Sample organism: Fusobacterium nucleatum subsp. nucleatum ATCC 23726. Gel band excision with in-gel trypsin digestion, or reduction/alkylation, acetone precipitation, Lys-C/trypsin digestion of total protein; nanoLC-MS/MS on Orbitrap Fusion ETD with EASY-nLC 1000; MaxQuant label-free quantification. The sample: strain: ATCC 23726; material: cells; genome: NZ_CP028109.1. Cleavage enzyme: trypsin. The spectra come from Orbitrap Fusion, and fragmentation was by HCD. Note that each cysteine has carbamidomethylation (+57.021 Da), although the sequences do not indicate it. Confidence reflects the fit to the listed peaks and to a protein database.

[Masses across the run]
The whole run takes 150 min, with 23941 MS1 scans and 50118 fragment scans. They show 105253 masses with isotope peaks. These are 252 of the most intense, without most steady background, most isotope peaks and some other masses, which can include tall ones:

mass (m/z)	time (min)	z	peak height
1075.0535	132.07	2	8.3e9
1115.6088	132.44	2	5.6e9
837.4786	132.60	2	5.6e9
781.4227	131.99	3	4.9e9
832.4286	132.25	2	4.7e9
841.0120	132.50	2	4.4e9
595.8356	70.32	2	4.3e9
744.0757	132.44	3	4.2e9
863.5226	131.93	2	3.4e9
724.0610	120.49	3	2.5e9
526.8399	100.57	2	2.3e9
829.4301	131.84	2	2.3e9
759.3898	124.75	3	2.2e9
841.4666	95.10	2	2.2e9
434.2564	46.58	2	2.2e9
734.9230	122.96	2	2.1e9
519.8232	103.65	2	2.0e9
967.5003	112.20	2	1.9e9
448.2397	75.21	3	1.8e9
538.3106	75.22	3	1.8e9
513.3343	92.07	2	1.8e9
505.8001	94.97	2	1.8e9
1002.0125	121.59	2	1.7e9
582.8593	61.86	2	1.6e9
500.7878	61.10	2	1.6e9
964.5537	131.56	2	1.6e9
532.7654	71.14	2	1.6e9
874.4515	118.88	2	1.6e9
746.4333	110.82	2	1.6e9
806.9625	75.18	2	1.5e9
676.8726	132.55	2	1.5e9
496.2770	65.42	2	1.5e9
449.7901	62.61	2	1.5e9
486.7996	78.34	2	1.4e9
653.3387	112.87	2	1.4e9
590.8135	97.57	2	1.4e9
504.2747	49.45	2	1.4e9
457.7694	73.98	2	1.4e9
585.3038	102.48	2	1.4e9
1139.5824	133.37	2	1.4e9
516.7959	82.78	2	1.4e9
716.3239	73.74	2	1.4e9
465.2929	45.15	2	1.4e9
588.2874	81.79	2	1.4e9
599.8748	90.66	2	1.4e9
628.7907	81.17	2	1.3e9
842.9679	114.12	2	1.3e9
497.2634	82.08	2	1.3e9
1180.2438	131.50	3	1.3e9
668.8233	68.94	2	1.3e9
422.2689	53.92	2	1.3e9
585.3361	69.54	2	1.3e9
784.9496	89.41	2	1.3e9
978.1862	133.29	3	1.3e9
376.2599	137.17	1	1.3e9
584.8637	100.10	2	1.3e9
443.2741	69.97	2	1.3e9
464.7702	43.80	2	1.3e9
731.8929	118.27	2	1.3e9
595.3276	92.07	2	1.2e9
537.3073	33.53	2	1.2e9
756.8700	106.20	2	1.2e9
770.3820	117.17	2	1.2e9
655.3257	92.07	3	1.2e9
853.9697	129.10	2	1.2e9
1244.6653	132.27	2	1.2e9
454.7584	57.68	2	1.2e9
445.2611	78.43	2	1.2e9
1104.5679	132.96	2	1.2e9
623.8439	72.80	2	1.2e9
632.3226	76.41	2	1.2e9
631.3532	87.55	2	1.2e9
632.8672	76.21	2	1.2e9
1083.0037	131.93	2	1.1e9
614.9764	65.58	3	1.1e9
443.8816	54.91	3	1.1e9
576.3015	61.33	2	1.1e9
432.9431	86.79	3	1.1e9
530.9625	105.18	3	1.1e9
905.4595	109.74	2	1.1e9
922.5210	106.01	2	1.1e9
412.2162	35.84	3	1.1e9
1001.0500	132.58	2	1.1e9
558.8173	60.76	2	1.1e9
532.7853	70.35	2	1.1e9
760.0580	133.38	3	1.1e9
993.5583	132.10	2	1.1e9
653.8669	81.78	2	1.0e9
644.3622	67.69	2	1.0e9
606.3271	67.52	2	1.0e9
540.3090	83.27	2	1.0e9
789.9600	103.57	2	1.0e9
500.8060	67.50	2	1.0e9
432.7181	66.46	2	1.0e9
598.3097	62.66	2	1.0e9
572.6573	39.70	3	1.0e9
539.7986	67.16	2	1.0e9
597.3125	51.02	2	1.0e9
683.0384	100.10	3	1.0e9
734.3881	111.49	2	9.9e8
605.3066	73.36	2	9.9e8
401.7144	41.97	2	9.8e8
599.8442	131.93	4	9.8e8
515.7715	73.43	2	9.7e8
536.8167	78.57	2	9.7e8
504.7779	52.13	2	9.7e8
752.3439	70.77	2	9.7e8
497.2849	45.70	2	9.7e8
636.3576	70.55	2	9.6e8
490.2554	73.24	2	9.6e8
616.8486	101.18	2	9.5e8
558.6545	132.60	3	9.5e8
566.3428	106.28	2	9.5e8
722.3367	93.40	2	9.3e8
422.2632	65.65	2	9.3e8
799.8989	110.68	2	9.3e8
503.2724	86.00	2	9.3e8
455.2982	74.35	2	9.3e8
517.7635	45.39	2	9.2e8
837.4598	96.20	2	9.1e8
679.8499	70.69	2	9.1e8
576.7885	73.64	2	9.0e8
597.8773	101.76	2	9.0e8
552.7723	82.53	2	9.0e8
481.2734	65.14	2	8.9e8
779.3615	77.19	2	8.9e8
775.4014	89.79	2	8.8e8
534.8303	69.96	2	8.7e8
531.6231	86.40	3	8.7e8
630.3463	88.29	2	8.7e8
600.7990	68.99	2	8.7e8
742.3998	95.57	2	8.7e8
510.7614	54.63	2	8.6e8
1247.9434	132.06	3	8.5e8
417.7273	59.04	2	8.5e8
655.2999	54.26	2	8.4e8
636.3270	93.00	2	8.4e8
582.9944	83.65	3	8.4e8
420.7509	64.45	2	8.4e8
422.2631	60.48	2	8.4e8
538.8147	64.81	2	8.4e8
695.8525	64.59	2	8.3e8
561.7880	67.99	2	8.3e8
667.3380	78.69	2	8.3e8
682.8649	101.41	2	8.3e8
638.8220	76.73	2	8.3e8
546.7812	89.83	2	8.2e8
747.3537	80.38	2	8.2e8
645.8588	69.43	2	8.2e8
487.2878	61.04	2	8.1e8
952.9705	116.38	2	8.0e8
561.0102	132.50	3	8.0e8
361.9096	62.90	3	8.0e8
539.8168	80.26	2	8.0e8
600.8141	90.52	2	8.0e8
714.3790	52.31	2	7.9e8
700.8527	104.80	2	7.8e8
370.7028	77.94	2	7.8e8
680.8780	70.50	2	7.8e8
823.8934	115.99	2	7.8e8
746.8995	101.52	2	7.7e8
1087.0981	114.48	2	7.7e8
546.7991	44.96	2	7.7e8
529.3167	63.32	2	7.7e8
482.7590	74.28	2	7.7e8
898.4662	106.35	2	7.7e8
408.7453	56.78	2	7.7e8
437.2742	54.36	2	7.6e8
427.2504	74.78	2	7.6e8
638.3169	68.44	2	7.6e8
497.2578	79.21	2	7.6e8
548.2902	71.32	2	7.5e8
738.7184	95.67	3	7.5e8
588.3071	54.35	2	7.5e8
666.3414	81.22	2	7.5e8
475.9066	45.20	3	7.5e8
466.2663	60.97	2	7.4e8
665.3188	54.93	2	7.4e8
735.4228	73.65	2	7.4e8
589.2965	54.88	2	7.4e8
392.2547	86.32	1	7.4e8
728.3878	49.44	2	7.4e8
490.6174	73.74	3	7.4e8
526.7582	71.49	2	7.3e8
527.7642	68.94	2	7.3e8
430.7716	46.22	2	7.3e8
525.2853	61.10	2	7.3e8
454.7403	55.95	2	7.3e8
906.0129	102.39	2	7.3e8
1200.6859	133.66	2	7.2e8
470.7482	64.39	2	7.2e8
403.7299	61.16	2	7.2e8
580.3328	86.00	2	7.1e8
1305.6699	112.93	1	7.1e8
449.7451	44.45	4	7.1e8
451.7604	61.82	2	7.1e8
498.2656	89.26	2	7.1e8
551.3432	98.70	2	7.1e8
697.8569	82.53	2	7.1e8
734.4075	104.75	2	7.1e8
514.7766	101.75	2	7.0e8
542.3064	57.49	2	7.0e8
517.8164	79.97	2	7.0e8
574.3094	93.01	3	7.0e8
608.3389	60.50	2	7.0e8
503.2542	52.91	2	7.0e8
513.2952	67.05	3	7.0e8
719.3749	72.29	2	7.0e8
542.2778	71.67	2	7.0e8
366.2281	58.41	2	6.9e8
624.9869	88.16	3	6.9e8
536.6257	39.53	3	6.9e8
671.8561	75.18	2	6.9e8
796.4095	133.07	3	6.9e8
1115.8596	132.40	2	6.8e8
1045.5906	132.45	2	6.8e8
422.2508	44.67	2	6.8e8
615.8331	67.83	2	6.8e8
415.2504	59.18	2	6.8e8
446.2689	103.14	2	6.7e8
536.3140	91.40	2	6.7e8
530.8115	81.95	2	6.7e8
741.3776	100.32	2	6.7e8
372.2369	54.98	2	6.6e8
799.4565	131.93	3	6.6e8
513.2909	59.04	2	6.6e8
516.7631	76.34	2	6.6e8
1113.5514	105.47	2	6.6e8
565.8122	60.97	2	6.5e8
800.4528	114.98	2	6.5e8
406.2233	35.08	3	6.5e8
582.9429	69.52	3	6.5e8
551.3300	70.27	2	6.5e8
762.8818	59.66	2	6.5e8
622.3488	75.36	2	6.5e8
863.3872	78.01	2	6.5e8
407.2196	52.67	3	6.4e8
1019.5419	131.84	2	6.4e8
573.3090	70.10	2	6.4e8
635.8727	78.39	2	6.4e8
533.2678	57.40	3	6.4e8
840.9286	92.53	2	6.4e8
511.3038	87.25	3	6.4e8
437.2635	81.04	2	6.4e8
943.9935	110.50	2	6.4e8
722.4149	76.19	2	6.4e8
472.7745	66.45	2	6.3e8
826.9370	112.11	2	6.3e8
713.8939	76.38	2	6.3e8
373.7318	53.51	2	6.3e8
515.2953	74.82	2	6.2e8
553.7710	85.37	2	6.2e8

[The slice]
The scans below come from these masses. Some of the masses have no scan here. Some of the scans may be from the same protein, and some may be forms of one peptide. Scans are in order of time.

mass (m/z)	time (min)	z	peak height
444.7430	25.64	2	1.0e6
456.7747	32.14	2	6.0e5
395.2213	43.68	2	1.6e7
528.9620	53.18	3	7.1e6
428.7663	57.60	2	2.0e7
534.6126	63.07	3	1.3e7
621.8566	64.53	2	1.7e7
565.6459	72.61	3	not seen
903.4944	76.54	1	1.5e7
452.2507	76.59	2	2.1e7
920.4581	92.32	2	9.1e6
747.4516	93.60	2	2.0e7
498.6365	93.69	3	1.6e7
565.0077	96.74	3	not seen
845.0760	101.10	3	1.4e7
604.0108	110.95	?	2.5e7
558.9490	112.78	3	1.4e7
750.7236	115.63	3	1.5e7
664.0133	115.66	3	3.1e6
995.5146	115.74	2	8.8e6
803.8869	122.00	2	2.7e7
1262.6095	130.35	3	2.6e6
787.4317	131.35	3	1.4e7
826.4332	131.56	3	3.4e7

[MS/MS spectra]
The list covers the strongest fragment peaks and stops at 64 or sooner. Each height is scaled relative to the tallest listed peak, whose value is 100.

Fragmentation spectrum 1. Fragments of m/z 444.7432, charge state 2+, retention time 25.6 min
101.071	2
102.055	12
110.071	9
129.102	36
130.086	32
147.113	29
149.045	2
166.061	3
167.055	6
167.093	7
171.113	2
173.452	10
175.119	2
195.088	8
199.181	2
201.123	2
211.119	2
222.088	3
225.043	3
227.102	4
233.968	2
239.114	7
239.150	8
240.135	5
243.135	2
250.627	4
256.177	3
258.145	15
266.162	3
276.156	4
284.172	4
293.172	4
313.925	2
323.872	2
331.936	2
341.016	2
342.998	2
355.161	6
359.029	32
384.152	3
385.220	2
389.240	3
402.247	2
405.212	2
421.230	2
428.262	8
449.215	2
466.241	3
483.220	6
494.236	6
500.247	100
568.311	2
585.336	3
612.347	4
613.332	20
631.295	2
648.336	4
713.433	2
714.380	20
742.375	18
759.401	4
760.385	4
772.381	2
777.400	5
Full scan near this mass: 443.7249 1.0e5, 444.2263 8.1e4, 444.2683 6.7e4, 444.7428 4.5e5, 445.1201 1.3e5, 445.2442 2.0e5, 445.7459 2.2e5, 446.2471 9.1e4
Rank 1: VREDIEK [fairly high, 95%]
Fragment assignments:
101.071	2	?
102.055	12	imm E
110.071	9	?
129.102	36	y1-H2O
130.086	32	y1-NH3
147.113	29	y1
149.045	2	?
166.061	3	?
167.055	6	?
167.093	7	?
171.113	2	?
173.452	10	?
175.119	2	?
195.088	8	?
199.181	2	?
201.123	2	?
211.119	2	?
222.088	3	?
225.043	3	?
227.102	4	?
233.968	2	?
239.114	7	?
239.150	8	b2-NH3
240.135	5	?
243.135	2	IE internal
250.627	4	b4 2+
256.177	3	b2
258.145	15	y2-H2O
266.162	3	?
276.156	4	y2
284.172	4	?
293.172	4	?
313.925	2	?
323.872	2	?
331.936	2	?
341.016	2	?
342.998	2	?
355.161	6	?
359.029	32	?
384.152	3	?
385.220	2	b3
389.240	3	y3
402.247	2	?
405.212	2	?
421.230	2	?
428.262	8	?
449.215	2	?
466.241	3	?
483.220	6	b4-NH3
494.236	6	?
500.247	100	b4
568.311	2	?
585.336	3	a5
612.347	4	?
613.332	20	b5
631.295	2	?
648.336	4	?
713.433	2	?
714.380	20	a6
742.375	18	b6
759.401	4	?
760.385	4	?
772.381	2	y6-NH3
777.400	5	?

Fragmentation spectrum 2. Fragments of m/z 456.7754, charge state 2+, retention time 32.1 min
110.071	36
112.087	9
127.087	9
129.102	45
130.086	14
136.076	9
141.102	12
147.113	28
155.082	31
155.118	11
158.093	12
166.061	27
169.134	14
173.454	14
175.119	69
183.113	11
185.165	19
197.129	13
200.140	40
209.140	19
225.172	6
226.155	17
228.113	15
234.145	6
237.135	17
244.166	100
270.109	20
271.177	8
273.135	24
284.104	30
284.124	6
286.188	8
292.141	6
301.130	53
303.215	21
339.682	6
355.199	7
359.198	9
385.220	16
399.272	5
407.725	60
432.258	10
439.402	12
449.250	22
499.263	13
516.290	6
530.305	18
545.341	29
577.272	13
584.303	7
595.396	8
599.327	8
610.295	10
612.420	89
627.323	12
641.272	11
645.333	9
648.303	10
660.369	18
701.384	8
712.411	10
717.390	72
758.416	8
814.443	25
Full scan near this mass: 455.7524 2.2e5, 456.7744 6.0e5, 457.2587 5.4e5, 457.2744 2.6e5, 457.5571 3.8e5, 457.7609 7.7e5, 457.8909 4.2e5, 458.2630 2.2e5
Rank 1: YHPVLKR [fairly high, 85%]
Fragment assignments:
110.071	36	imm H
112.087	9	imm R-NH3
127.087	9	?
129.102	45	?
130.086	14	?
136.076	9	imm Y
141.102	12	?
147.113	28	?
155.082	31	?
155.118	11	?
158.093	12	y1-NH3
166.061	27	?
169.134	14	?
173.454	14	?
175.119	69	y1
183.113	11	?
185.165	19	?
197.129	13	?
200.140	40	?
209.140	19	?
225.172	6	?
226.155	17	?
228.113	15	?
234.145	6	?
237.135	17	?
244.166	100	?
270.109	20	?
271.177	8	?
273.135	24	a2
284.104	30	?
284.124	6	?
286.188	8	y2-NH3
292.141	6	?
301.130	53	b2
303.215	21	y2
339.682	6	?
355.199	7	?
359.198	9	?
385.220	16	?
399.272	5	y3-NH3
407.725	60	?
432.258	10	?
439.402	12	?
449.250	22	?
499.263	13	?
516.290	6	?
530.305	18	?
545.341	29	?
577.272	13	?
584.303	7	?
595.396	8	y5-NH3
599.327	8	?
610.295	10	?
612.420	89	y5
627.323	12	?
641.272	11	?
645.333	9	?
648.303	10	?
660.369	18	?
701.384	8	?
712.411	10	?
717.390	72	?
758.416	8	?
814.443	25	?
Further peaks fit a co-eluting peptide: VPGDIEKR [z=2] - 197.13 (b2) | 432.26 (y3) | 545.34 (y4) | 660.37 (y5) | 717.39 (y6) | 814.44 (y7)

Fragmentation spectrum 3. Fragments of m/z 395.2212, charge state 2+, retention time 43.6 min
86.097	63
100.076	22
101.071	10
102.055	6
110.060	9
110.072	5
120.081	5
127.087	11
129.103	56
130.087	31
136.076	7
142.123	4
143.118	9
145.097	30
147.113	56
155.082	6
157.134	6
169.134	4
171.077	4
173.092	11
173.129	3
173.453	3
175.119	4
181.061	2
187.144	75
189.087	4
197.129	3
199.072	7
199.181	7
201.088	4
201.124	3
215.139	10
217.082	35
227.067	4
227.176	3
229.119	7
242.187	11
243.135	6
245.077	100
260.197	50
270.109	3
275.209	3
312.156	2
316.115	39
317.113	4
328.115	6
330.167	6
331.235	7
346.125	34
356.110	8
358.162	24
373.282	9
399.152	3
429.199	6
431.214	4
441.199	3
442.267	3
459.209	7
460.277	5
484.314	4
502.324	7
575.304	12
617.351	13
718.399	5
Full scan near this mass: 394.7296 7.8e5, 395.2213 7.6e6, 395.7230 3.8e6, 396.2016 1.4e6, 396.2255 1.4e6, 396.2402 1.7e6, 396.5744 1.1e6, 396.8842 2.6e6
Rank 1: TLDEAIK [medium, 65%] or TLDEALK [very low, 25%]
Fragment assignments for the first candidate:
86.097	63	imm L/I
100.076	22	?
101.071	10	?
102.055	6	imm E
110.060	9	?
110.072	5	?
120.081	5	?
127.087	11	?
129.103	56	y1-H2O
130.087	31	y1-NH3
136.076	7	?
142.123	4	?
143.118	9	?
145.097	30	?
147.113	56	y1
155.082	6	?
157.134	6	?
169.134	4	?
171.077	4	?
173.092	11	?
173.129	3	?
173.453	3	?
175.119	4	?
181.061	2	?
187.144	75	a2
189.087	4	?
197.129	3	b2-H2O
199.072	7	?
199.181	7	?
201.088	4	?
201.124	3	?
215.139	10	b2
217.082	35	?
227.067	4	?
227.176	3	?
229.119	7	?
242.187	11	y2-H2O
243.135	6	?
245.077	100	?
260.197	50	y2
270.109	3	?
275.209	3	?
312.156	2	b3-H2O
316.115	39	DEA internal
317.113	4	?
328.115	6	?
330.167	6	b3
331.235	7	y3
346.125	34	?
356.110	8	?
358.162	24	LDE internal
373.282	9	?
399.152	3	?
429.199	6	LDEA internal
431.214	4	a4
441.199	3	b4-H2O
442.267	3	y4-H2O
459.209	7	b4
460.277	5	y4
484.314	4	?
502.324	7	?
575.304	12	y5
617.351	13	?
718.399	5	?

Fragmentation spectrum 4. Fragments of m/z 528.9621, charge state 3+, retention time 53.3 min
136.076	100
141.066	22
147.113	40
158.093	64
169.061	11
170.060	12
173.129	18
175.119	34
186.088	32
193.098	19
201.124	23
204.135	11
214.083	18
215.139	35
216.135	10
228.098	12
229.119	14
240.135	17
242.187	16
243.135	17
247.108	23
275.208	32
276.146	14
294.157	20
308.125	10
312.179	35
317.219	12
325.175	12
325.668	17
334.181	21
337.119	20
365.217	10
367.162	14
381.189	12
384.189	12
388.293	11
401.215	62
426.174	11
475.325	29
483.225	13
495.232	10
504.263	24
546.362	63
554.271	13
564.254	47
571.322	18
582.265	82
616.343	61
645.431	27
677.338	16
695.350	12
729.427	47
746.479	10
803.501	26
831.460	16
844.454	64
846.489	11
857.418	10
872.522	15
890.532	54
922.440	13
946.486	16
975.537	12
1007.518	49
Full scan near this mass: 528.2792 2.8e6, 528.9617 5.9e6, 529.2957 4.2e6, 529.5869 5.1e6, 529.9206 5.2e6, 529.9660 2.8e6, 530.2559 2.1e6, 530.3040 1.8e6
Rank 1: GVHSNSISGTVASLKK [high, 99%]
Fragment assignments:
136.076	100	?
141.066	22	?
147.113	40	y1
158.093	64	?
169.061	11	?
170.060	12	?
173.129	18	?
175.119	34	?
186.088	32	?
193.098	19	?
201.124	23	?
204.135	11	?
214.083	18	?
215.139	35	?
216.135	10	?
228.098	12	?
229.119	14	?
240.135	17	?
242.187	16	?
243.135	17	?
247.108	23	?
275.208	32	y2
276.146	14	b3-H2O
294.157	20	b3
308.125	10	?
312.179	35	?
317.219	12	?
325.175	12	?
325.668	17	?
334.181	21	?
337.119	20	?
365.217	10	?
367.162	14	?
381.189	12	b4
384.189	12	?
388.293	11	y3
401.215	62	?
426.174	11	HSNS internal
475.325	29	y4
483.225	13	?
495.232	10	b5
504.263	24	?
546.362	63	y5
554.271	13	a6
564.254	47	b6-H2O
571.322	18	?
582.265	82	b6
616.343	61	?
645.431	27	y6
677.338	16	b7-H2O
695.350	12	b7
729.427	47	?
746.479	10	y7
803.501	26	y8
831.460	16	?
844.454	64	?
846.489	11	?
857.418	10	?
872.522	15	y9-H2O
890.532	54	y9
922.440	13	b10-H2O
946.486	16	?
975.537	12	?
1007.518	49	?
Further peaks fit a co-eluting peptide: NASSGYYDLSKPER [z=3] - 175.12 (y1) | 186.09 (b2) | 401.22 (y3) | 616.34 (y5) | 729.43 (y6) | 844.45 (y7) | 1007.52 (y8)

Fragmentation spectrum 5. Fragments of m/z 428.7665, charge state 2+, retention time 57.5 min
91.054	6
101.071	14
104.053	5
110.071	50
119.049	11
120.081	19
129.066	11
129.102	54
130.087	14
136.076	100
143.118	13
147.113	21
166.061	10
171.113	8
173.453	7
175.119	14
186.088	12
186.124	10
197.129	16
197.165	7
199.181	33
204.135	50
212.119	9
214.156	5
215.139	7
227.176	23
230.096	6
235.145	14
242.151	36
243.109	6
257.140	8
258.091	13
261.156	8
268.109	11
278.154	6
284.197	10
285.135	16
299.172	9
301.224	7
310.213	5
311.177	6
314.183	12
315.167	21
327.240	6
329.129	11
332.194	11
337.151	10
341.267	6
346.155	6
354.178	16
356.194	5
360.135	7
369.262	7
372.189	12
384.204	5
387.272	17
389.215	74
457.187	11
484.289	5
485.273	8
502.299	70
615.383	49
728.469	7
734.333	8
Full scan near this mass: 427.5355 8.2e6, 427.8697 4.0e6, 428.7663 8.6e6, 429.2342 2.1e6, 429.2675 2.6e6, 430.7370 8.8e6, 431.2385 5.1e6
Rank 1: AGILLGQGK [high, 99%]
Fragment assignments:
91.054	6	?
101.071	14	a2
104.053	5	?
110.071	50	?
119.049	11	?
120.081	19	?
129.066	11	b2
129.102	54	y1-H2O
130.087	14	y1-NH3
136.076	100	?
143.118	13	?
147.113	21	y1
166.061	10	?
171.113	8	?
173.453	7	?
175.119	14	?
186.088	12	?
186.124	10	y2-H2O
197.129	16	?
197.165	7	?
199.181	33	?
204.135	50	y2
212.119	9	?
214.156	5	a3
215.139	7	?
227.176	23	?
230.096	6	?
235.145	14	?
242.151	36	b3
243.109	6	GQG internal
257.140	8	?
258.091	13	?
261.156	8	?
268.109	11	?
278.154	6	?
284.197	10	GIL internal
285.135	16	?
299.172	9	LGQ internal
301.224	7	?
310.213	5	?
311.177	6	?
314.183	12	y3-H2O
315.167	21	y3-NH3
327.240	6	?
329.129	11	?
332.194	11	y3
337.151	10	?
341.267	6	?
346.155	6	?
354.178	16	?
356.194	5	LGQG internal
360.135	7	?
369.262	7	?
372.189	12	y4-NH3
384.204	5	?
387.272	17	?
389.215	74	y4
457.187	11	?
484.289	5	?
485.273	8	y5-NH3
502.299	70	y5
615.383	49	y6
728.469	7	y7
734.333	8	?

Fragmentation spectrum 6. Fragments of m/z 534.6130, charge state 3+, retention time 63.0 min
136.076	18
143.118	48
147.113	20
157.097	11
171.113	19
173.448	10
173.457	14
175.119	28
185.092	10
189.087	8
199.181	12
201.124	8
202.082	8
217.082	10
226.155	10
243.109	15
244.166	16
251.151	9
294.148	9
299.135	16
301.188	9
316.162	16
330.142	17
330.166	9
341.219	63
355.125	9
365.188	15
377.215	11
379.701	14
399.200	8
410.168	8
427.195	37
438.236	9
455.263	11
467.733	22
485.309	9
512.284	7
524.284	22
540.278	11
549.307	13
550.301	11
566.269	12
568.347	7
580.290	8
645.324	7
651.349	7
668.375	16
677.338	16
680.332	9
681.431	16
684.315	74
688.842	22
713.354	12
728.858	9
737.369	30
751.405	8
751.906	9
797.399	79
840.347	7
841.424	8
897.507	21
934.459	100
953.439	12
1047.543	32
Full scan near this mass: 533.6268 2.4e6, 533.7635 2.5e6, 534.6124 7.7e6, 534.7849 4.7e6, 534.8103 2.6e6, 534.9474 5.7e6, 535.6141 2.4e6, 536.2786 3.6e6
Rank 1: KPSNQIHLCFTTR [high, 99%]
Fragment assignments:
136.076	18	?
143.118	48	?
147.113	20	?
157.097	11	b3 2+
171.113	19	?
173.448	10	?
173.457	14	?
175.119	28	y1
185.092	10	PS internal
189.087	8	?
199.181	12	?
201.124	8	?
202.082	8	SN internal
217.082	10	?
226.155	10	b2
243.109	15	NQ internal
244.166	16	?
251.151	9	IH internal
294.148	9	?
299.135	16	PSN internal
301.188	9	?
316.162	16	?
330.142	17	SNQ internal
330.166	9	?
341.219	63	?
355.125	9	?
365.188	15	?
377.215	11	y3
379.701	14	?
399.200	8	y6 2+
410.168	8	?
427.195	37	PSNQ internal
438.236	9	?
455.263	11	?
467.733	22	y7 2+
485.309	9	?
512.284	7	?
524.284	22	y4
540.278	11	PSNQI internal
549.307	13	?
550.301	11	?
566.269	12	?
568.347	7	?
580.290	8	?
645.324	7	y10 2+
651.349	7	b6-NH3
668.375	16	b6
677.338	16	PSNQIH internal
680.332	9	y11-NH3 2+
681.431	16	?
684.315	74	y5
688.842	22	y11 2+
713.354	12	?
728.858	9	y12-NH3 2+
737.369	30	y12 2+
751.405	8	?
751.906	9	?
797.399	79	y6
840.347	7	?
841.424	8	?
897.507	21	?
934.459	100	y7
953.439	12	?
1047.543	32	y8
Further peaks fit a co-eluting peptide: AVSELINPPK [z=2] - 147.11 (y1) | 171.11 (b2) | 244.17 (y2) | 341.22 (y3) | 455.26 (y4) | 568.35 (y5) | 681.43 (y6) | 897.51 (y8)

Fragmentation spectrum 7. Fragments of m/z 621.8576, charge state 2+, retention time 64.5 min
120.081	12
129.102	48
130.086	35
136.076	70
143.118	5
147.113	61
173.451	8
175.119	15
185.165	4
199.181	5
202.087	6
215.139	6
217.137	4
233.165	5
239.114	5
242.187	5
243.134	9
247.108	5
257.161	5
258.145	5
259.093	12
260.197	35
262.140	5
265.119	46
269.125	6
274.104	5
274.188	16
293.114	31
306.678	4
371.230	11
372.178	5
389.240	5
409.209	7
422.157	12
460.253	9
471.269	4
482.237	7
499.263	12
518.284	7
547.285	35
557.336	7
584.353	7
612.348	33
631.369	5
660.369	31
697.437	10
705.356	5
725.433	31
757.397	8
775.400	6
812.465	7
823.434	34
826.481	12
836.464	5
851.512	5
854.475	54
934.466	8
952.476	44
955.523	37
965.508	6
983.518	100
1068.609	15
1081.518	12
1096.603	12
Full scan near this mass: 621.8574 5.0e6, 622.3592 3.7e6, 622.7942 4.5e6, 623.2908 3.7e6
Rank 1: ERNVIIEEIK [high, 99%]
Fragment assignments:
120.081	12	?
129.102	48	y1-H2O
130.086	35	y1-NH3
136.076	70	?
143.118	5	?
147.113	61	y1
173.451	8	?
175.119	15	?
185.165	4	?
199.181	5	?
202.087	6	?
215.139	6	IE-CO internal
217.137	4	?
233.165	5	?
239.114	5	?
242.187	5	y2-H2O
243.134	9	IE internal
247.108	5	?
257.161	5	?
258.145	5	?
259.093	12	EE internal
260.197	35	y2
262.140	5	?
265.119	46	?
269.125	6	b2-NH3
274.104	5	?
274.188	16	?
293.114	31	?
306.678	4	b5 2+
371.230	11	y3-H2O
372.178	5	IEE internal
389.240	5	y3
409.209	7	?
422.157	12	?
460.253	9	?
471.269	4	a4
482.237	7	b4-NH3
499.263	12	b4
518.284	7	y4
547.285	35	?
557.336	7	y9 2+
584.353	7	a5
612.348	33	b5
631.369	5	y5
660.369	31	?
697.437	10	a6
705.356	5	?
725.433	31	b6
757.397	8	?
775.400	6	?
812.465	7	?
823.434	34	?
826.481	12	a7
836.464	5	b7-H2O
851.512	5	?
854.475	54	b7
934.466	8	?
952.476	44	?
955.523	37	a8
965.508	6	b8-H2O
983.518	100	b8
1068.609	15	a9
1081.518	12	?
1096.603	12	b9
Further peaks fit a co-eluting peptide: YEEYLSGEVR [z=2] - 175.12 (y1) | 274.19 (y2) | 293.11 (b2) | 422.16 (b3) | 460.25 (y4) | 547.29 (y5) | 660.37 (y6) | 823.43 (y7) | 952.48 (y8) | 1081.52 (y9)

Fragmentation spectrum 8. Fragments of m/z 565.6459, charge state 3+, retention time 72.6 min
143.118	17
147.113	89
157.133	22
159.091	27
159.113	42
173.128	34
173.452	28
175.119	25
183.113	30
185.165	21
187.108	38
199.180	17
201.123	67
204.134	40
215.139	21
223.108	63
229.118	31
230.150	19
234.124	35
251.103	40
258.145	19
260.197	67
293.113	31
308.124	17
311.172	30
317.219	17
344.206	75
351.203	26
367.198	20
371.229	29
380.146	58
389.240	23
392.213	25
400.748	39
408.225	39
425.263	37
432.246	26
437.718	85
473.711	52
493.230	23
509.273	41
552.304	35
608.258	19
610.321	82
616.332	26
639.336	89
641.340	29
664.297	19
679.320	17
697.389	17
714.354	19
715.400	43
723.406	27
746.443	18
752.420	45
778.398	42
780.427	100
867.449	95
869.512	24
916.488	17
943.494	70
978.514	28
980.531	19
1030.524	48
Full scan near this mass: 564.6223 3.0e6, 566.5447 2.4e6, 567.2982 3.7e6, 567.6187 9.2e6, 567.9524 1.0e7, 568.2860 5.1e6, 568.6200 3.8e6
Rank 1: TKKEEVLDLSYEIK [high, 99%]
Fragment assignments:
143.118	17	?
147.113	89	y1
157.133	22	?
159.091	27	?
159.113	42	?
173.128	34	?
173.452	28	?
175.119	25	?
183.113	30	?
185.165	21	?
187.108	38	?
199.180	17	?
201.123	67	?
204.134	40	?
215.139	21	?
223.108	63	?
229.118	31	?
230.150	19	b2
234.124	35	?
251.103	40	?
258.145	19	?
260.197	67	y2
293.113	31	?
308.124	17	?
311.172	30	?
317.219	17	?
344.206	75	?
351.203	26	?
367.198	20	?
371.229	29	y3-H2O
380.146	58	SYE internal
389.240	23	y3
392.213	25	?
400.748	39	?
408.225	39	?
425.263	37	?
432.246	26	?
437.718	85	?
473.711	52	?
493.230	23	LSYE internal
509.273	41	?
552.304	35	y4
608.258	19	?
610.321	82	?
616.332	26	b5
639.336	89	y5
641.340	29	?
664.297	19	?
679.320	17	?
697.389	17	b6-H2O
714.354	19	?
715.400	43	b6
723.406	27	?
746.443	18	?
752.420	45	y6
778.398	42	?
780.427	100	?
867.449	95	y7
869.512	24	?
916.488	17	?
943.494	70	?
978.514	28	?
980.531	19	y8
1030.524	48	?

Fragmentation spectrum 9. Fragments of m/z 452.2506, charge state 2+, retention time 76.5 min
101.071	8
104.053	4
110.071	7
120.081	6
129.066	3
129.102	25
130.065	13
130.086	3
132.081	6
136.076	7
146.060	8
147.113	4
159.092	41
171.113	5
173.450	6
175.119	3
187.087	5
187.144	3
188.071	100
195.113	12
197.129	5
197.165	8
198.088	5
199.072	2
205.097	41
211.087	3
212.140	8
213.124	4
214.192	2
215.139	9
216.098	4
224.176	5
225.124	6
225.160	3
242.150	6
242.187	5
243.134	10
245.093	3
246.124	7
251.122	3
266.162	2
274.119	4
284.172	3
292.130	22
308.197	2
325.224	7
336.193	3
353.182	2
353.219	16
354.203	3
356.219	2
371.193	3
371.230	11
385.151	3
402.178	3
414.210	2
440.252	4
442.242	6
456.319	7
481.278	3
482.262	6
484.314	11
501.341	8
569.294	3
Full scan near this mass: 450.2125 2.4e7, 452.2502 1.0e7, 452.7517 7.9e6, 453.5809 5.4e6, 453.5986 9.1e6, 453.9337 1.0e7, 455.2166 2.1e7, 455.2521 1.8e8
Rank 1: KLEIQSW [high, 99%]
Fragment assignments:
101.071	8	imm Q
104.053	4	?
110.071	7	?
120.081	6	?
129.066	3	?
129.102	25	?
130.065	13	?
130.086	3	?
132.081	6	?
136.076	7	?
146.060	8	?
147.113	4	?
159.092	41	imm W
171.113	5	?
173.450	6	?
175.119	3	?
187.087	5	y1-H2O
187.144	3	?
188.071	100	?
195.113	12	?
197.129	5	?
197.165	8	?
198.088	5	?
199.072	2	?
205.097	41	y1
211.087	3	?
212.140	8	?
213.124	4	?
214.192	2	a2
215.139	9	?
216.098	4	?
224.176	5	b2-H2O
225.124	6	?
225.160	3	b2-NH3
242.150	6	?
242.187	5	b2
243.134	10	?
245.093	3	?
246.124	7	?
251.122	3	?
266.162	2	?
274.119	4	y2-H2O
284.172	3	?
292.130	22	y2
308.197	2	?
325.224	7	?
336.193	3	?
353.182	2	EIQ-H2O internal
353.219	16	b3-H2O
354.203	3	b3-NH3
356.219	2	LEI internal
371.193	3	EIQ internal
371.230	11	b3
385.151	3	?
402.178	3	y3-H2O
414.210	2	?
440.252	4	?
442.242	6	?
456.319	7	a4
481.278	3	?
482.262	6	?
484.314	11	b4
501.341	8	?
569.294	3	?

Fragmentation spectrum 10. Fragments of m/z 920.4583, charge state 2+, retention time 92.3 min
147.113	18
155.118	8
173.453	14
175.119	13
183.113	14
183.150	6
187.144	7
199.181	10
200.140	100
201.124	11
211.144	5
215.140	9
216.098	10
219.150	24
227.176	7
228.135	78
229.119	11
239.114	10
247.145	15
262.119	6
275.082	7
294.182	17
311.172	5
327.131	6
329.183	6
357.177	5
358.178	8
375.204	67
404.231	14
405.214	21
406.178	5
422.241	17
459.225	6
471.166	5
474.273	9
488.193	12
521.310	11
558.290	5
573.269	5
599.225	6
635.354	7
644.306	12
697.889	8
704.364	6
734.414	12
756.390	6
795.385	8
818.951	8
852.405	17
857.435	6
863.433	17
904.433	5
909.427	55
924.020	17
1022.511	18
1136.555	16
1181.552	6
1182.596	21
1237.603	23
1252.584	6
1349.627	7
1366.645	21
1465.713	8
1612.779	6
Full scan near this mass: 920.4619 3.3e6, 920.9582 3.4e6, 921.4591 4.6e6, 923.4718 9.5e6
Rank 1: NIFVETNLGGCNVQFK [high, 99%]
Fragment assignments:
147.113	18	y1
155.118	8	?
173.453	14	?
175.119	13	?
183.113	14	?
183.150	6	?
187.144	7	?
199.181	10	?
200.140	100	a2
201.124	11	VE-CO internal
211.144	5	?
215.140	9	?
216.098	10	TN internal
219.150	24	FV-CO internal
227.176	7	?
228.135	78	b2
229.119	11	VE internal
239.114	10	?
247.145	15	FV internal
262.119	6	?
275.082	7	CN internal
294.182	17	y2
311.172	5	TNL-H2O internal
327.131	6	?
329.183	6	TNL internal
357.177	5	?
358.178	8	b3-NH3
375.204	67	b3
404.231	14	y3-H2O
405.214	21	y3-NH3
406.178	5	?
422.241	17	y3
459.225	6	?
471.166	5	?
474.273	9	b4
488.193	12	?
521.310	11	y4
558.290	5	?
573.269	5	?
599.225	6	?
635.354	7	y5
644.306	12	?
697.889	8	?
704.364	6	b6
734.414	12	?
756.390	6	?
795.385	8	y6
818.951	8	?
852.405	17	y7
857.435	6	?
863.433	17	y15 2+
904.433	5	?
909.427	55	y8
924.020	17	?
1022.511	18	y9
1136.555	16	y10
1181.552	6	?
1182.596	21	?
1237.603	23	y11
1252.584	6	?
1349.627	7	y12-NH3
1366.645	21	y12
1465.713	8	y13
1612.779	6	y14

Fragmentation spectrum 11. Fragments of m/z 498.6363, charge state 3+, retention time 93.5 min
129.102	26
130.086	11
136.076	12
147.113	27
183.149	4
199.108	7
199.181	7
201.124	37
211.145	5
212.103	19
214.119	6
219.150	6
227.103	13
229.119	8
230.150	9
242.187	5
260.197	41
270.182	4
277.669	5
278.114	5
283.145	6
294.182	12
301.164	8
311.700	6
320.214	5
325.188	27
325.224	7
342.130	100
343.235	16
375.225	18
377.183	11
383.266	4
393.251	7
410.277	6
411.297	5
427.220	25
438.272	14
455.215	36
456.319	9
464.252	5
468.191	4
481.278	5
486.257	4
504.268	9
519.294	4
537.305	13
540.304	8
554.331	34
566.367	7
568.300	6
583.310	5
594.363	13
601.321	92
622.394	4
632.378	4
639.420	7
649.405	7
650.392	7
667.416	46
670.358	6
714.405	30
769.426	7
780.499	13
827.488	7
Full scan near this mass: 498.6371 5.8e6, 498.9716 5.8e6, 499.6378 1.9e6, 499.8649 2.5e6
Rank 1: TKLPNILLPEDIK [high, 99%]
Fragment assignments:
129.102	26	y1-H2O
130.086	11	y1-NH3
136.076	12	?
147.113	27	y1
183.149	4	LP-CO internal
199.108	7	PE-CO internal
199.181	7	?
201.124	37	DI-CO internal
211.145	5	LP internal
212.103	19	PN internal
214.119	6	?
219.150	6	?
227.103	13	PE internal
229.119	8	DI internal
230.150	9	b2
242.187	5	y2-H2O
260.197	41	y2
270.182	4	?
277.669	5	b5 2+
278.114	5	?
283.145	6	?
294.182	12	?
301.164	8	y5 2+
311.700	6	?
320.214	5	?
325.188	27	LPN internal
325.224	7	b3-H2O
342.130	100	PED internal
343.235	16	b3
375.225	18	y3
377.183	11	?
383.266	4	?
393.251	7	?
410.277	6	?
411.297	5	?
427.220	25	?
438.272	14	LPNI internal
455.215	36	LPED internal
456.319	9	?
464.252	5	?
468.191	4	?
481.278	5	?
486.257	4	y4-H2O
504.268	9	y4
519.294	4	y9-NH3 2+
537.305	13	b5-NH3
540.304	8	?
554.331	34	b5
566.367	7	?
568.300	6	?
583.310	5	y5-H2O
594.363	13	?
601.321	92	y5
622.394	4	?
632.378	4	?
639.420	7	a6
649.405	7	b6-H2O
650.392	7	b6-NH3
667.416	46	b6
670.358	6	?
714.405	30	y6
769.426	7	?
780.499	13	b7
827.488	7	y7

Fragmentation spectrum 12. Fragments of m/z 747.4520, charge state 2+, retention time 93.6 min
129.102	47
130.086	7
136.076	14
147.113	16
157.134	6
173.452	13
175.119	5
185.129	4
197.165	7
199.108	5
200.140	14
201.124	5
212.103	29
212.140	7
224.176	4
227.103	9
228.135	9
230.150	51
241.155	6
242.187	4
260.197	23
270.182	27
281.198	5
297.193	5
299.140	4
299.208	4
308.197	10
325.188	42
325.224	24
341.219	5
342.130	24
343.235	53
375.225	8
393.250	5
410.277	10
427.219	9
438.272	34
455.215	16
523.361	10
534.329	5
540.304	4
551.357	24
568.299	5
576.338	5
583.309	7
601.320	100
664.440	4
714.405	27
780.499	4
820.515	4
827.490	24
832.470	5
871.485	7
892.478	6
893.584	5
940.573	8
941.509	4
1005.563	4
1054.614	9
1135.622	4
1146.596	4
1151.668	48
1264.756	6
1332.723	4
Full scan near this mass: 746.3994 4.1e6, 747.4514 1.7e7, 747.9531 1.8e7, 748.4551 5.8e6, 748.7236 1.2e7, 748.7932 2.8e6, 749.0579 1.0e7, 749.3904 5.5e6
Same neutral mass as scan 11, in a different charge state and at about the same time. The peaks in common include scan 11's b3, b7, y1, y2, y3, y5, y6 and y7.
Rank 1: TKLPNILLPEDIK [high, 99%]
Fragment assignments:
129.102	47	y1-H2O
130.086	7	y1-NH3
136.076	14	?
147.113	16	y1
157.134	6	?
173.452	13	?
175.119	5	?
185.129	4	?
197.165	7	?
199.108	5	PE-CO internal
200.140	14	NI-CO internal
201.124	5	?
212.103	29	PN internal
212.140	7	b2-H2O
224.176	4	?
227.103	9	PE internal
228.135	9	NI internal
230.150	51	b2
241.155	6	?
242.187	4	y2-H2O
260.197	23	y2
270.182	27	?
281.198	5	?
297.193	5	?
299.140	4	?
299.208	4	?
308.197	10	?
325.188	42	LPN internal
325.224	24	b3-H2O
341.219	5	NIL internal
342.130	24	PED internal
343.235	53	b3
375.225	8	y3
393.250	5	?
410.277	10	?
427.219	9	?
438.272	34	LPNI internal
455.215	16	LPED internal
523.361	10	?
534.329	5	?
540.304	4	?
551.357	24	PNILL internal
568.299	5	?
576.338	5	y10 2+
583.309	7	y5-H2O
601.320	100	y5
664.440	4	?
714.405	27	y6
780.499	4	b7
820.515	4	?
827.490	24	y7
832.470	5	?
871.485	7	?
892.478	6	?
893.584	5	b8
940.573	8	y8
941.509	4	?
1005.563	4	?
1054.614	9	y9
1135.622	4	?
1146.596	4	?
1151.668	48	y10
1264.756	6	y11
1332.723	4	?

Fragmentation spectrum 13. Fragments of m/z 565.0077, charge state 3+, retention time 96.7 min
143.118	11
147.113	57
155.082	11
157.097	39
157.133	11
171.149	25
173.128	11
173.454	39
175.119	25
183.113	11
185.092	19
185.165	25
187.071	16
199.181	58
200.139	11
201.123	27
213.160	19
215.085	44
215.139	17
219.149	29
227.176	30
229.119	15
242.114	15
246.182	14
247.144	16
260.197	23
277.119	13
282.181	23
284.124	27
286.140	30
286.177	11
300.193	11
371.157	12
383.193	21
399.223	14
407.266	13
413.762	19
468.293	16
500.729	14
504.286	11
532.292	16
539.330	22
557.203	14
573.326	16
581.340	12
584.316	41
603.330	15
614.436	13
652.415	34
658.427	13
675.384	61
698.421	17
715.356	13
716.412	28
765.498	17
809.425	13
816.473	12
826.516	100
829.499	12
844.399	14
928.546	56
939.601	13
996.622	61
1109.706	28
Rank 1: SPGEVIIGIPDRLVVK with an M+1 precursor [high, 99%]
Fragment assignments:
143.118	11	?
147.113	57	y1
155.082	11	?
157.097	39	a2
157.133	11	?
171.149	25	?
173.128	11	y3 2+
173.454	39	?
175.119	25	?
183.113	11	?
185.092	19	b2
185.165	25	?
187.071	16	?
199.181	58	?
200.139	11	?
201.123	27	?
213.160	19	?
215.085	44	?
215.139	17	?
219.149	29	?
227.176	30	?
229.119	15	?
242.114	15	b3
246.182	14	y2
247.144	16	?
260.197	23	?
277.119	13	?
282.181	23	?
284.124	27	PGE internal
286.140	30	GEV internal
286.177	11	?
300.193	11	?
371.157	12	b4
383.193	21	PGEV internal
399.223	14	GEVI internal
407.266	13	?
413.762	19	y7 2+
468.293	16	?
500.729	14	?
504.286	11	?
532.292	16	?
539.330	22	?
557.203	14	?
573.326	16	?
581.340	12	PDRLV internal
584.316	41	?
603.330	15	?
614.436	13	y5
652.415	34	?
658.427	13	?
675.384	61	?
698.421	17	?
715.356	13	?
716.412	28	?
765.498	17	?
809.425	13	?
816.473	12	?
826.516	100	y7
829.499	12	?
844.399	14	?
928.546	56	?
939.601	13	y8
996.622	61	y9
1109.706	28	y10

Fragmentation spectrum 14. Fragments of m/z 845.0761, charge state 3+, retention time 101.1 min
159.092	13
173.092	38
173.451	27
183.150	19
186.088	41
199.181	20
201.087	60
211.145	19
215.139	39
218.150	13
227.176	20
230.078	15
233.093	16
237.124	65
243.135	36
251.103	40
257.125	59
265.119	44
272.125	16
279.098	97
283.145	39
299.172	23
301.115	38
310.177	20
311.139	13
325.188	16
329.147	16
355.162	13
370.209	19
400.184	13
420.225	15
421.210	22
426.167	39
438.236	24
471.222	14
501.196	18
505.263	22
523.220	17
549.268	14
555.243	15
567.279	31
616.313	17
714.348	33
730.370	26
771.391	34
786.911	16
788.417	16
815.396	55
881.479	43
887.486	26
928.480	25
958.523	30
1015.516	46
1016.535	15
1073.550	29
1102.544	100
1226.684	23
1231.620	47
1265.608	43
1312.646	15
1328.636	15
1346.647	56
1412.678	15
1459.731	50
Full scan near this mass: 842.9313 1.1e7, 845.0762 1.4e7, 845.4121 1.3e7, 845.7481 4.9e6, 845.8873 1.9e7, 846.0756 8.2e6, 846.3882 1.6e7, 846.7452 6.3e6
Rank 1: unidentified
Seems to contain ions of: YDFYSSLTFEQYK [z=2] - 279.10 (b2) | 310.18 (y2) | 426.17 (b3) | 438.24 (y3) | 567.28 (y4) | 714.35 (y5) | 815.40 (y6) | 928.48 (y7) | 1015.52 (y8) | 1102.54 (y9) | 1265.61 (y10) | 1412.68 (y11)

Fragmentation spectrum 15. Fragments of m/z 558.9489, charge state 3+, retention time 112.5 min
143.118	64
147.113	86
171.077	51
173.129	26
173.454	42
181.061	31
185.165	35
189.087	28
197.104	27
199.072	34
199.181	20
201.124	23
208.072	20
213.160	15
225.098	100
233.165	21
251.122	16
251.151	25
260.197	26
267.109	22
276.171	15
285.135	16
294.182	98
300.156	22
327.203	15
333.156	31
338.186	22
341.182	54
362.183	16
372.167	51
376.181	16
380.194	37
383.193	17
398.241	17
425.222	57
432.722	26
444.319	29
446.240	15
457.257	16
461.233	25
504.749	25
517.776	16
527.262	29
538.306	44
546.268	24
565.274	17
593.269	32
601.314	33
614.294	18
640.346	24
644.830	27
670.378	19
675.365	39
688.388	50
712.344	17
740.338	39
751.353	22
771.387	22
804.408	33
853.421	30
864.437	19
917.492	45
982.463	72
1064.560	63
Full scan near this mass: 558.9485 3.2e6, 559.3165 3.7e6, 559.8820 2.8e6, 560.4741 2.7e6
Rank 1: ESGISHFIEHLMFK [high, 99%]
Fragment assignments:
143.118	64	?
147.113	86	y1
171.077	51	?
173.129	26	?
173.454	42	?
181.061	31	?
185.165	35	?
189.087	28	a2
197.104	27	?
199.072	34	b2-H2O
199.181	20	?
201.124	23	?
208.072	20	?
213.160	15	?
225.098	100	?
233.165	21	?
251.122	16	?
251.151	25	?
260.197	26	?
267.109	22	?
276.171	15	y2-H2O
285.135	16	?
294.182	98	y2
300.156	22	?
327.203	15	?
333.156	31	?
338.186	22	y5 2+
341.182	54	?
362.183	16	IEH-H2O internal
372.167	51	SHF internal
376.181	16	?
380.194	37	IEH internal
383.193	17	?
398.241	17	?
425.222	57	y3
432.722	26	?
444.319	29	?
446.240	15	?
457.257	16	?
461.233	25	?
504.749	25	?
517.776	16	?
527.262	29	HFIE internal
538.306	44	y4
546.268	24	?
565.274	17	?
593.269	32	b6-H2O
601.314	33	y9 2+
614.294	18	?
640.346	24	?
644.830	27	y10 2+
670.378	19	?
675.365	39	y5
688.388	50	?
712.344	17	?
740.338	39	b7-H2O
751.353	22	?
771.387	22	?
804.408	33	y6
853.421	30	b8-H2O
864.437	19	?
917.492	45	y7
982.463	72	b9-H2O
1064.560	63	y8

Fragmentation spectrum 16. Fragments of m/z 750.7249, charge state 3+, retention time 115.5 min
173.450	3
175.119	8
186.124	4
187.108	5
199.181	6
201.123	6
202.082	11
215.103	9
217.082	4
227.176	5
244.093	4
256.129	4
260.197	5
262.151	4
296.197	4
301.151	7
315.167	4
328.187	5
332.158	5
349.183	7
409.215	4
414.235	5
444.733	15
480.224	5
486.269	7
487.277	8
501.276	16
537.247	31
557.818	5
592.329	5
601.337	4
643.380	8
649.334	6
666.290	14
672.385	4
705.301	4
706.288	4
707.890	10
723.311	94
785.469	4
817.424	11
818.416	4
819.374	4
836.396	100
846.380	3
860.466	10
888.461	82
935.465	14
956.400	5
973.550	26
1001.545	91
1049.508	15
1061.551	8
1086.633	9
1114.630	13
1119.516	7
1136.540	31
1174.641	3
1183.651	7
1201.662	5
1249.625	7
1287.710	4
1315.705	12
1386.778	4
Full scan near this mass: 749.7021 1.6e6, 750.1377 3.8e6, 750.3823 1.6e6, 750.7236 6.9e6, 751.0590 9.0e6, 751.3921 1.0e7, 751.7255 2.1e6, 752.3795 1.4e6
Rank 1: SELRYPAAIISNVLGEGMSSR [high, 99%]
Fragment assignments:
173.450	3	?
175.119	8	y1
186.124	4	?
187.108	5	?
199.181	6	II-CO internal
201.123	6	IS internal
202.082	11	SN internal
215.103	9	?
217.082	4	b2
227.176	5	II internal
244.093	4	GEG internal
256.129	4	?
260.197	5	?
262.151	4	y2
296.197	4	?
301.151	7	SNV internal
315.167	4	ISN internal
328.187	5	?
332.158	5	y3-NH3
349.183	7	y3
409.215	4	b7 2+
414.235	5	ISNV internal
444.733	15	b8 2+
480.224	5	y4
486.269	7	b4
487.277	8	?
501.276	16	b9 2+
537.247	31	y5
557.818	5	b10 2+
592.329	5	b11-H2O 2+
601.337	4	b11 2+
643.380	8	?
649.334	6	b5
666.290	14	y6
672.385	4	?
705.301	4	y7-H2O
706.288	4	y7-NH3
707.890	10	b13 2+
723.311	94	y7
785.469	4	?
817.424	11	b7
818.416	4	?
819.374	4	y8-NH3
836.396	100	y8
846.380	3	?
860.466	10	a8
888.461	82	b8
935.465	14	y9
956.400	5	?
973.550	26	a9
1001.545	91	b9
1049.508	15	y10
1061.551	8	?
1086.633	9	a10
1114.630	13	b10
1119.516	7	y11-NH3
1136.540	31	y11
1174.641	3	?
1183.651	7	b11-H2O
1201.662	5	b11
1249.625	7	y12
1287.710	4	a12
1315.705	12	b12
1386.778	4	?

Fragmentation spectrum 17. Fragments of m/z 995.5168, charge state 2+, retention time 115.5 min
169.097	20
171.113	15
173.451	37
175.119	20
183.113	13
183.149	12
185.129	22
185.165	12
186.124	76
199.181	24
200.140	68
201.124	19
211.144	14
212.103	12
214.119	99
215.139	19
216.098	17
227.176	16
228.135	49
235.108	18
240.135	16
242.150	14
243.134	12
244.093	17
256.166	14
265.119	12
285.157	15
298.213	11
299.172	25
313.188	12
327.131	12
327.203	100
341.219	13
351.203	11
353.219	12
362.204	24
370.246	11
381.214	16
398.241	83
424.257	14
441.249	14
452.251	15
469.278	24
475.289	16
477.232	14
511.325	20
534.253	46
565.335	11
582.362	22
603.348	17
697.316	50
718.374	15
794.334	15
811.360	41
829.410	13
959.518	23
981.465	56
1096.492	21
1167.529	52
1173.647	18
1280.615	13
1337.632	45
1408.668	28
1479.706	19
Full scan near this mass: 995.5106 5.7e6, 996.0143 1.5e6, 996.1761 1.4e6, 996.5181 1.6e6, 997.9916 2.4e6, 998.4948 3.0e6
Rank 1: NVIALAAGIADGLNYGDNTK [high, 99%]
Fragment assignments:
169.097	20	?
171.113	15	GI internal
173.451	37	?
175.119	20	?
183.113	13	?
183.149	12	?
185.129	22	IA internal
185.165	12	?
186.124	76	a2
199.181	24	?
200.140	68	LN-CO internal
201.124	19	?
211.144	14	?
212.103	12	?
214.119	99	b2
215.139	19	?
216.098	17	NT internal
227.176	16	?
228.135	49	LN internal
235.108	18	?
240.135	16	?
242.150	14	AGI internal
243.134	12	?
244.093	17	ADG internal
256.166	14	ALA internal
265.119	12	?
285.157	15	GLN internal
298.213	11	IAL internal
299.172	25	?
313.188	12	LAAG internal
327.131	12	?
327.203	100	b3
341.219	13	?
351.203	11	?
353.219	12	?
362.204	24	y3
370.246	11	a4
381.214	16	b4-NH3
398.241	83	b4
424.257	14	?
441.249	14	?
452.251	15	?
469.278	24	?
475.289	16	?
477.232	14	y4
511.325	20	b5
534.253	46	y5
565.335	11	b6-NH3
582.362	22	b6
603.348	17	?
697.316	50	y6
718.374	15	?
794.334	15	y7-NH3
811.360	41	y7
829.410	13	?
959.518	23	?
981.465	56	y9
1096.492	21	y10
1167.529	52	y11
1173.647	18	?
1280.615	13	y12
1337.632	45	y13
1408.668	28	y14
1479.706	19	y15

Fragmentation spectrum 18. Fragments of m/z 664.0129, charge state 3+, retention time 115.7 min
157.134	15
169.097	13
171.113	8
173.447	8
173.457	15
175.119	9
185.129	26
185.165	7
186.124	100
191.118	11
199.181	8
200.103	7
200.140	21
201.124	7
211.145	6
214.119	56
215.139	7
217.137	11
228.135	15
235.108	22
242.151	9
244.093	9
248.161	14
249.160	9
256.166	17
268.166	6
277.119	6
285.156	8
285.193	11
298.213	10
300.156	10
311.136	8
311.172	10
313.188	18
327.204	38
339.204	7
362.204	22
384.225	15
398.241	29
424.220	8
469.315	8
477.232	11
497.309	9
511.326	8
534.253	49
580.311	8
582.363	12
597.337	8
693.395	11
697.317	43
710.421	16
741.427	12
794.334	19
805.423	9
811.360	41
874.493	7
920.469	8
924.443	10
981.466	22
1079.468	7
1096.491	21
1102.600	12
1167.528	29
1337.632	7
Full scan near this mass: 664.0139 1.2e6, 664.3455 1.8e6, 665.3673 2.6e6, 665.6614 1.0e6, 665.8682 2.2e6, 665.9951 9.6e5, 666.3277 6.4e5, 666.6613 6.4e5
The same neutral mass as scan 17, in a different charge state and at about the same time. Recurring here: that scan's y4, y5, y6, y7, y9, y10, y11 and y13.
Rank 1: NVIALAAGIADGLNYGDNTK [high, 99%]
Fragment assignments:
157.134	15	IA-CO internal
169.097	13	?
171.113	8	GI internal
173.447	8	?
173.457	15	?
175.119	9	?
185.129	26	IA internal
185.165	7	?
186.124	100	a2
191.118	11	?
199.181	8	?
200.103	7	AAG internal
200.140	21	LN-CO internal
201.124	7	?
211.145	6	?
214.119	56	b2
215.139	7	?
217.137	11	?
228.135	15	LN internal
235.108	22	?
242.151	9	AGI internal
244.093	9	ADG internal
248.161	14	y2
249.160	9	?
256.166	17	ALA internal
268.166	6	?
277.119	6	?
285.156	8	GLN internal
285.193	11	?
298.213	10	IAL internal
300.156	10	IAD internal
311.136	8	?
311.172	10	?
313.188	18	LAAG internal
327.204	38	b3
339.204	7	?
362.204	22	y3
384.225	15	?
398.241	29	b4
424.220	8	?
469.315	8	?
477.232	11	y4
497.309	9	?
511.326	8	b5
534.253	49	y5
580.311	8	?
582.363	12	b6
597.337	8	?
693.395	11	b8-NH3
697.317	43	y6
710.421	16	b8
741.427	12	?
794.334	19	y7-NH3
805.423	9	?
811.360	41	y7
874.493	7	?
920.469	8	?
924.443	10	y8
981.466	22	y9
1079.468	7	y10-NH3
1096.491	21	y10
1102.600	12	?
1167.528	29	y11
1337.632	7	y13

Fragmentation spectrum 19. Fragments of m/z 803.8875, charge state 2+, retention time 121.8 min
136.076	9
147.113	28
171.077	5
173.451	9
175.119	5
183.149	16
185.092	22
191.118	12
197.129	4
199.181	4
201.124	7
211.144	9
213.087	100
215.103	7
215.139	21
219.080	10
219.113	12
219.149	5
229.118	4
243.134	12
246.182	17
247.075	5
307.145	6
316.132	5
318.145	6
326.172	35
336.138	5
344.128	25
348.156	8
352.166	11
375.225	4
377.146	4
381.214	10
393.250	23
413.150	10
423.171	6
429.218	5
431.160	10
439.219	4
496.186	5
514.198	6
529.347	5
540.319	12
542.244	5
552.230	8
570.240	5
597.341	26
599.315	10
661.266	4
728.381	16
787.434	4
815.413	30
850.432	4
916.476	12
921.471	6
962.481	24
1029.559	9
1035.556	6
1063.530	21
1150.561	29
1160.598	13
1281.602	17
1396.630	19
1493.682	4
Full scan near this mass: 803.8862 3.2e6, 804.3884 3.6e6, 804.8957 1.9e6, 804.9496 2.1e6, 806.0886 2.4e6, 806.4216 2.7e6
Rank 1: LPDMSTFSMGFFVK [high, 99%]
Fragment assignments:
136.076	9	?
147.113	28	y1
171.077	5	?
173.451	9	?
175.119	5	?
183.149	16	a2
185.092	22	PD-CO internal
191.118	12	?
197.129	4	?
199.181	4	?
201.124	7	?
211.144	9	b2
213.087	100	PD internal
215.103	7	?
215.139	21	?
219.080	10	MS internal
219.113	12	?
219.149	5	?
229.118	4	?
243.134	12	?
246.182	17	y2
247.075	5	DM internal
307.145	6	?
316.132	5	?
318.145	6	?
326.172	35	b3
336.138	5	MGF internal
344.128	25	PDM internal
348.156	8	?
352.166	11	GFF internal
375.225	4	?
377.146	4	?
381.214	10	?
393.250	23	y3
413.150	10	?
423.171	6	FSMG internal
429.218	5	?
431.160	10	PDMS internal
439.219	4	?
496.186	5	?
514.198	6	?
529.347	5	?
540.319	12	y4
542.244	5	?
552.230	8	?
570.240	5	?
597.341	26	y5
599.315	10	?
661.266	4	?
728.381	16	y6
787.434	4	?
815.413	30	y7
850.432	4	?
916.476	12	?
921.471	6	?
962.481	24	y8
1029.559	9	?
1035.556	6	?
1063.530	21	y9
1150.561	29	y10
1160.598	13	?
1281.602	17	y11
1396.630	19	y12
1493.682	4	y13

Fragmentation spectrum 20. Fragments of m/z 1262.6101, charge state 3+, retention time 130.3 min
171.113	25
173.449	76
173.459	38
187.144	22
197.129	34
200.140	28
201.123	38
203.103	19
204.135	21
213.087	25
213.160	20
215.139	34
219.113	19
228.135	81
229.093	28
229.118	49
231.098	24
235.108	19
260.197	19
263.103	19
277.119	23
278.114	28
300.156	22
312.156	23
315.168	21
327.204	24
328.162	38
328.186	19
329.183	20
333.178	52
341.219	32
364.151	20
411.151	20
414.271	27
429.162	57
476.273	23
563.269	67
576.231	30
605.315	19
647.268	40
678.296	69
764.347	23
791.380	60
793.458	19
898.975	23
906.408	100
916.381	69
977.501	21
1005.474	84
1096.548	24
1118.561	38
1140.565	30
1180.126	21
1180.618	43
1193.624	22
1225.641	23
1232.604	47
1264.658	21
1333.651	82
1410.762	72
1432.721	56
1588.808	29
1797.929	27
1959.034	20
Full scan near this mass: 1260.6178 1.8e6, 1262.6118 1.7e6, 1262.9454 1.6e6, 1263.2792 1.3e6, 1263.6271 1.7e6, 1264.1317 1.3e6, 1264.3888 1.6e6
Rank 1: no peptide assigned

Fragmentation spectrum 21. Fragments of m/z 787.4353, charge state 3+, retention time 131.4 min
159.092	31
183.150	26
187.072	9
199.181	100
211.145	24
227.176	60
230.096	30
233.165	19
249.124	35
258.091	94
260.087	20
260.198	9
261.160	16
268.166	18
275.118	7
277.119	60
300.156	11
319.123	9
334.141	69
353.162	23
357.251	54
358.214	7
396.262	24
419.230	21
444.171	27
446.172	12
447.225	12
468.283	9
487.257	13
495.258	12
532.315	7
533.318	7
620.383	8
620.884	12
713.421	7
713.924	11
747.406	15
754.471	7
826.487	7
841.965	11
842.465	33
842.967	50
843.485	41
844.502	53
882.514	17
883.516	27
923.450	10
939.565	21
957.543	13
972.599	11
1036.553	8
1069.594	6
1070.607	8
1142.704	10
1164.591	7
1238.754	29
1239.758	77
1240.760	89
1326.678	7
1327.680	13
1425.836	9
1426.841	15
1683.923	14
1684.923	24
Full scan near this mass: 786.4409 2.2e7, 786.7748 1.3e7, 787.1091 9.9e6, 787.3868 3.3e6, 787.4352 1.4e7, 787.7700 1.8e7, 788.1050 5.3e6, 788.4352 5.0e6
Rank 1: KYNVEIPIIEQVNAVLFENK [very low, 30%] or IIVGDSGIGVYSGKGNLNLAGDLK [very low, 15%]
Fragment assignments for the first candidate:
159.092	31	?
183.150	26	?
187.072	9	?
199.181	100	?
211.145	24	?
227.176	60	?
230.096	30	?
233.165	19	?
249.124	35	?
258.091	94	?
260.087	20	?
260.198	9	?
261.160	16	y2
268.166	18	?
275.118	7	?
277.119	60	?
300.156	11	?
319.123	9	?
334.141	69	?
353.162	23	?
357.251	54	?
358.214	7	?
396.262	24	?
419.230	21	?
444.171	27	?
446.172	12	?
447.225	12	?
468.283	9	?
487.257	13	b4-H2O
495.258	12	?
532.315	7	?
533.318	7	?
620.383	8	?
620.884	12	?
713.421	7	?
713.924	11	?
747.406	15	b6
754.471	7	?
826.487	7	?
841.965	11	?
842.465	33	?
842.967	50	?
843.485	41	?
844.502	53	?
882.514	17	?
883.516	27	?
923.450	10	?
939.565	21	?
957.543	13	b8
972.599	11	?
1036.553	8	?
1069.594	6	?
1070.607	8	b9
1142.704	10	?
1164.591	7	?
1238.754	29	?
1239.758	77	?
1240.760	89	?
1326.678	7	?
1327.680	13	?
1425.836	9	?
1426.841	15	?
1683.923	14	?
1684.923	24	?

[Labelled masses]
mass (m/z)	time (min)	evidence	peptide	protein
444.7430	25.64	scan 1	VREDIEK	Peptidase M16 inactive domain protein (D5RAC9)
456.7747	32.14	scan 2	YHPVLKR	Peptidase, M23 family (D5RBI0)
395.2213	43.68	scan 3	TLDEAIK (I or L uncertain)	gpsA (or a close relative)
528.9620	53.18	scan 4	GVHSNSISGTVASLKK	Peptidase M16 inactive domain protein (D5RAC9)
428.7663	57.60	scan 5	AGILLGQGK	gpsA
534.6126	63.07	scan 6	KPSNQIHLCFTTR	Peptidase M16 inactive domain protein (D5RAC9)
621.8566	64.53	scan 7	ERNVIIEEIK	Peptidase M16 inactive domain protein (D5RAC9)
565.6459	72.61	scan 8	TKKEEVLDLSYEIK	Peptidase M16 inactive domain protein (D5RAC9)
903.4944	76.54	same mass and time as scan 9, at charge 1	KLEIQSW	gpsA
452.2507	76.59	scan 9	KLEIQSW	gpsA
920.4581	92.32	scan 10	NIFVETNLGGCNVQFK	Uncharacterized protein (D5RC00)
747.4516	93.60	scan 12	TKLPNILLPEDIK	gpsA
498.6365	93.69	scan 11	TKLPNILLPEDIK	gpsA
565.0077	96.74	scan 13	SPGEVIIGIPDRLVVK with an M+1 precursor	Uncharacterized protein (D5RC00)
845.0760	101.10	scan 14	unassigned	-
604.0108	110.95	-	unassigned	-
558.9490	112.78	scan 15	ESGISHFIEHLMFK	Peptidase M16 inactive domain protein (D5RAC9)
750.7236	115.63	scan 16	SELRYPAAIISNVLGEGMSSR	Peptidase M16 inactive domain protein (D5RAC9)
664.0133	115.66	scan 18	NVIALAAGIADGLNYGDNTK	gpsA
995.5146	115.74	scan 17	NVIALAAGIADGLNYGDNTK	gpsA
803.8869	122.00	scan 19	LPDMSTFSMGFFVK	Peptidase M16 inactive domain protein (D5RAC9)
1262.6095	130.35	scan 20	unassigned	-
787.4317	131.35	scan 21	KYNVEIPIIEQVNAVLFENK (only a guess)	gpsA, if the peptide is right
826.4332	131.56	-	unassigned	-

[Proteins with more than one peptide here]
- Scans 1, 4, 6, 7, 8, 15, 16 and 19: 8 peptides of Peptidase M16 inactive domain protein (HMPREF0397_0164, D5RAC9). These scans cover residues 20-33, 43-56, 121-130, 151-166, 212-225, 233-245, 251-271 and 375-381 of its 408 residues.
- Scans 3, 5, 9, 11, 12, 17 and 18: 5 peptides of Glycerol-3-phosphate dehydrogenase [NAD(P)+] (gpsA, Q8RF18). These scans cover residues 48-60, 192-211, 259-274 and 329-335 of its 335 residues. 1 of the peptides could also come from a close relative. Scan 21 may belong here too.
- Scans 10 and 13: 2 peptides of Uncharacterized protein (HMPREF0397_0735, D5RC00). These scans cover residues 60-75 and 99-114 of its 130 residues.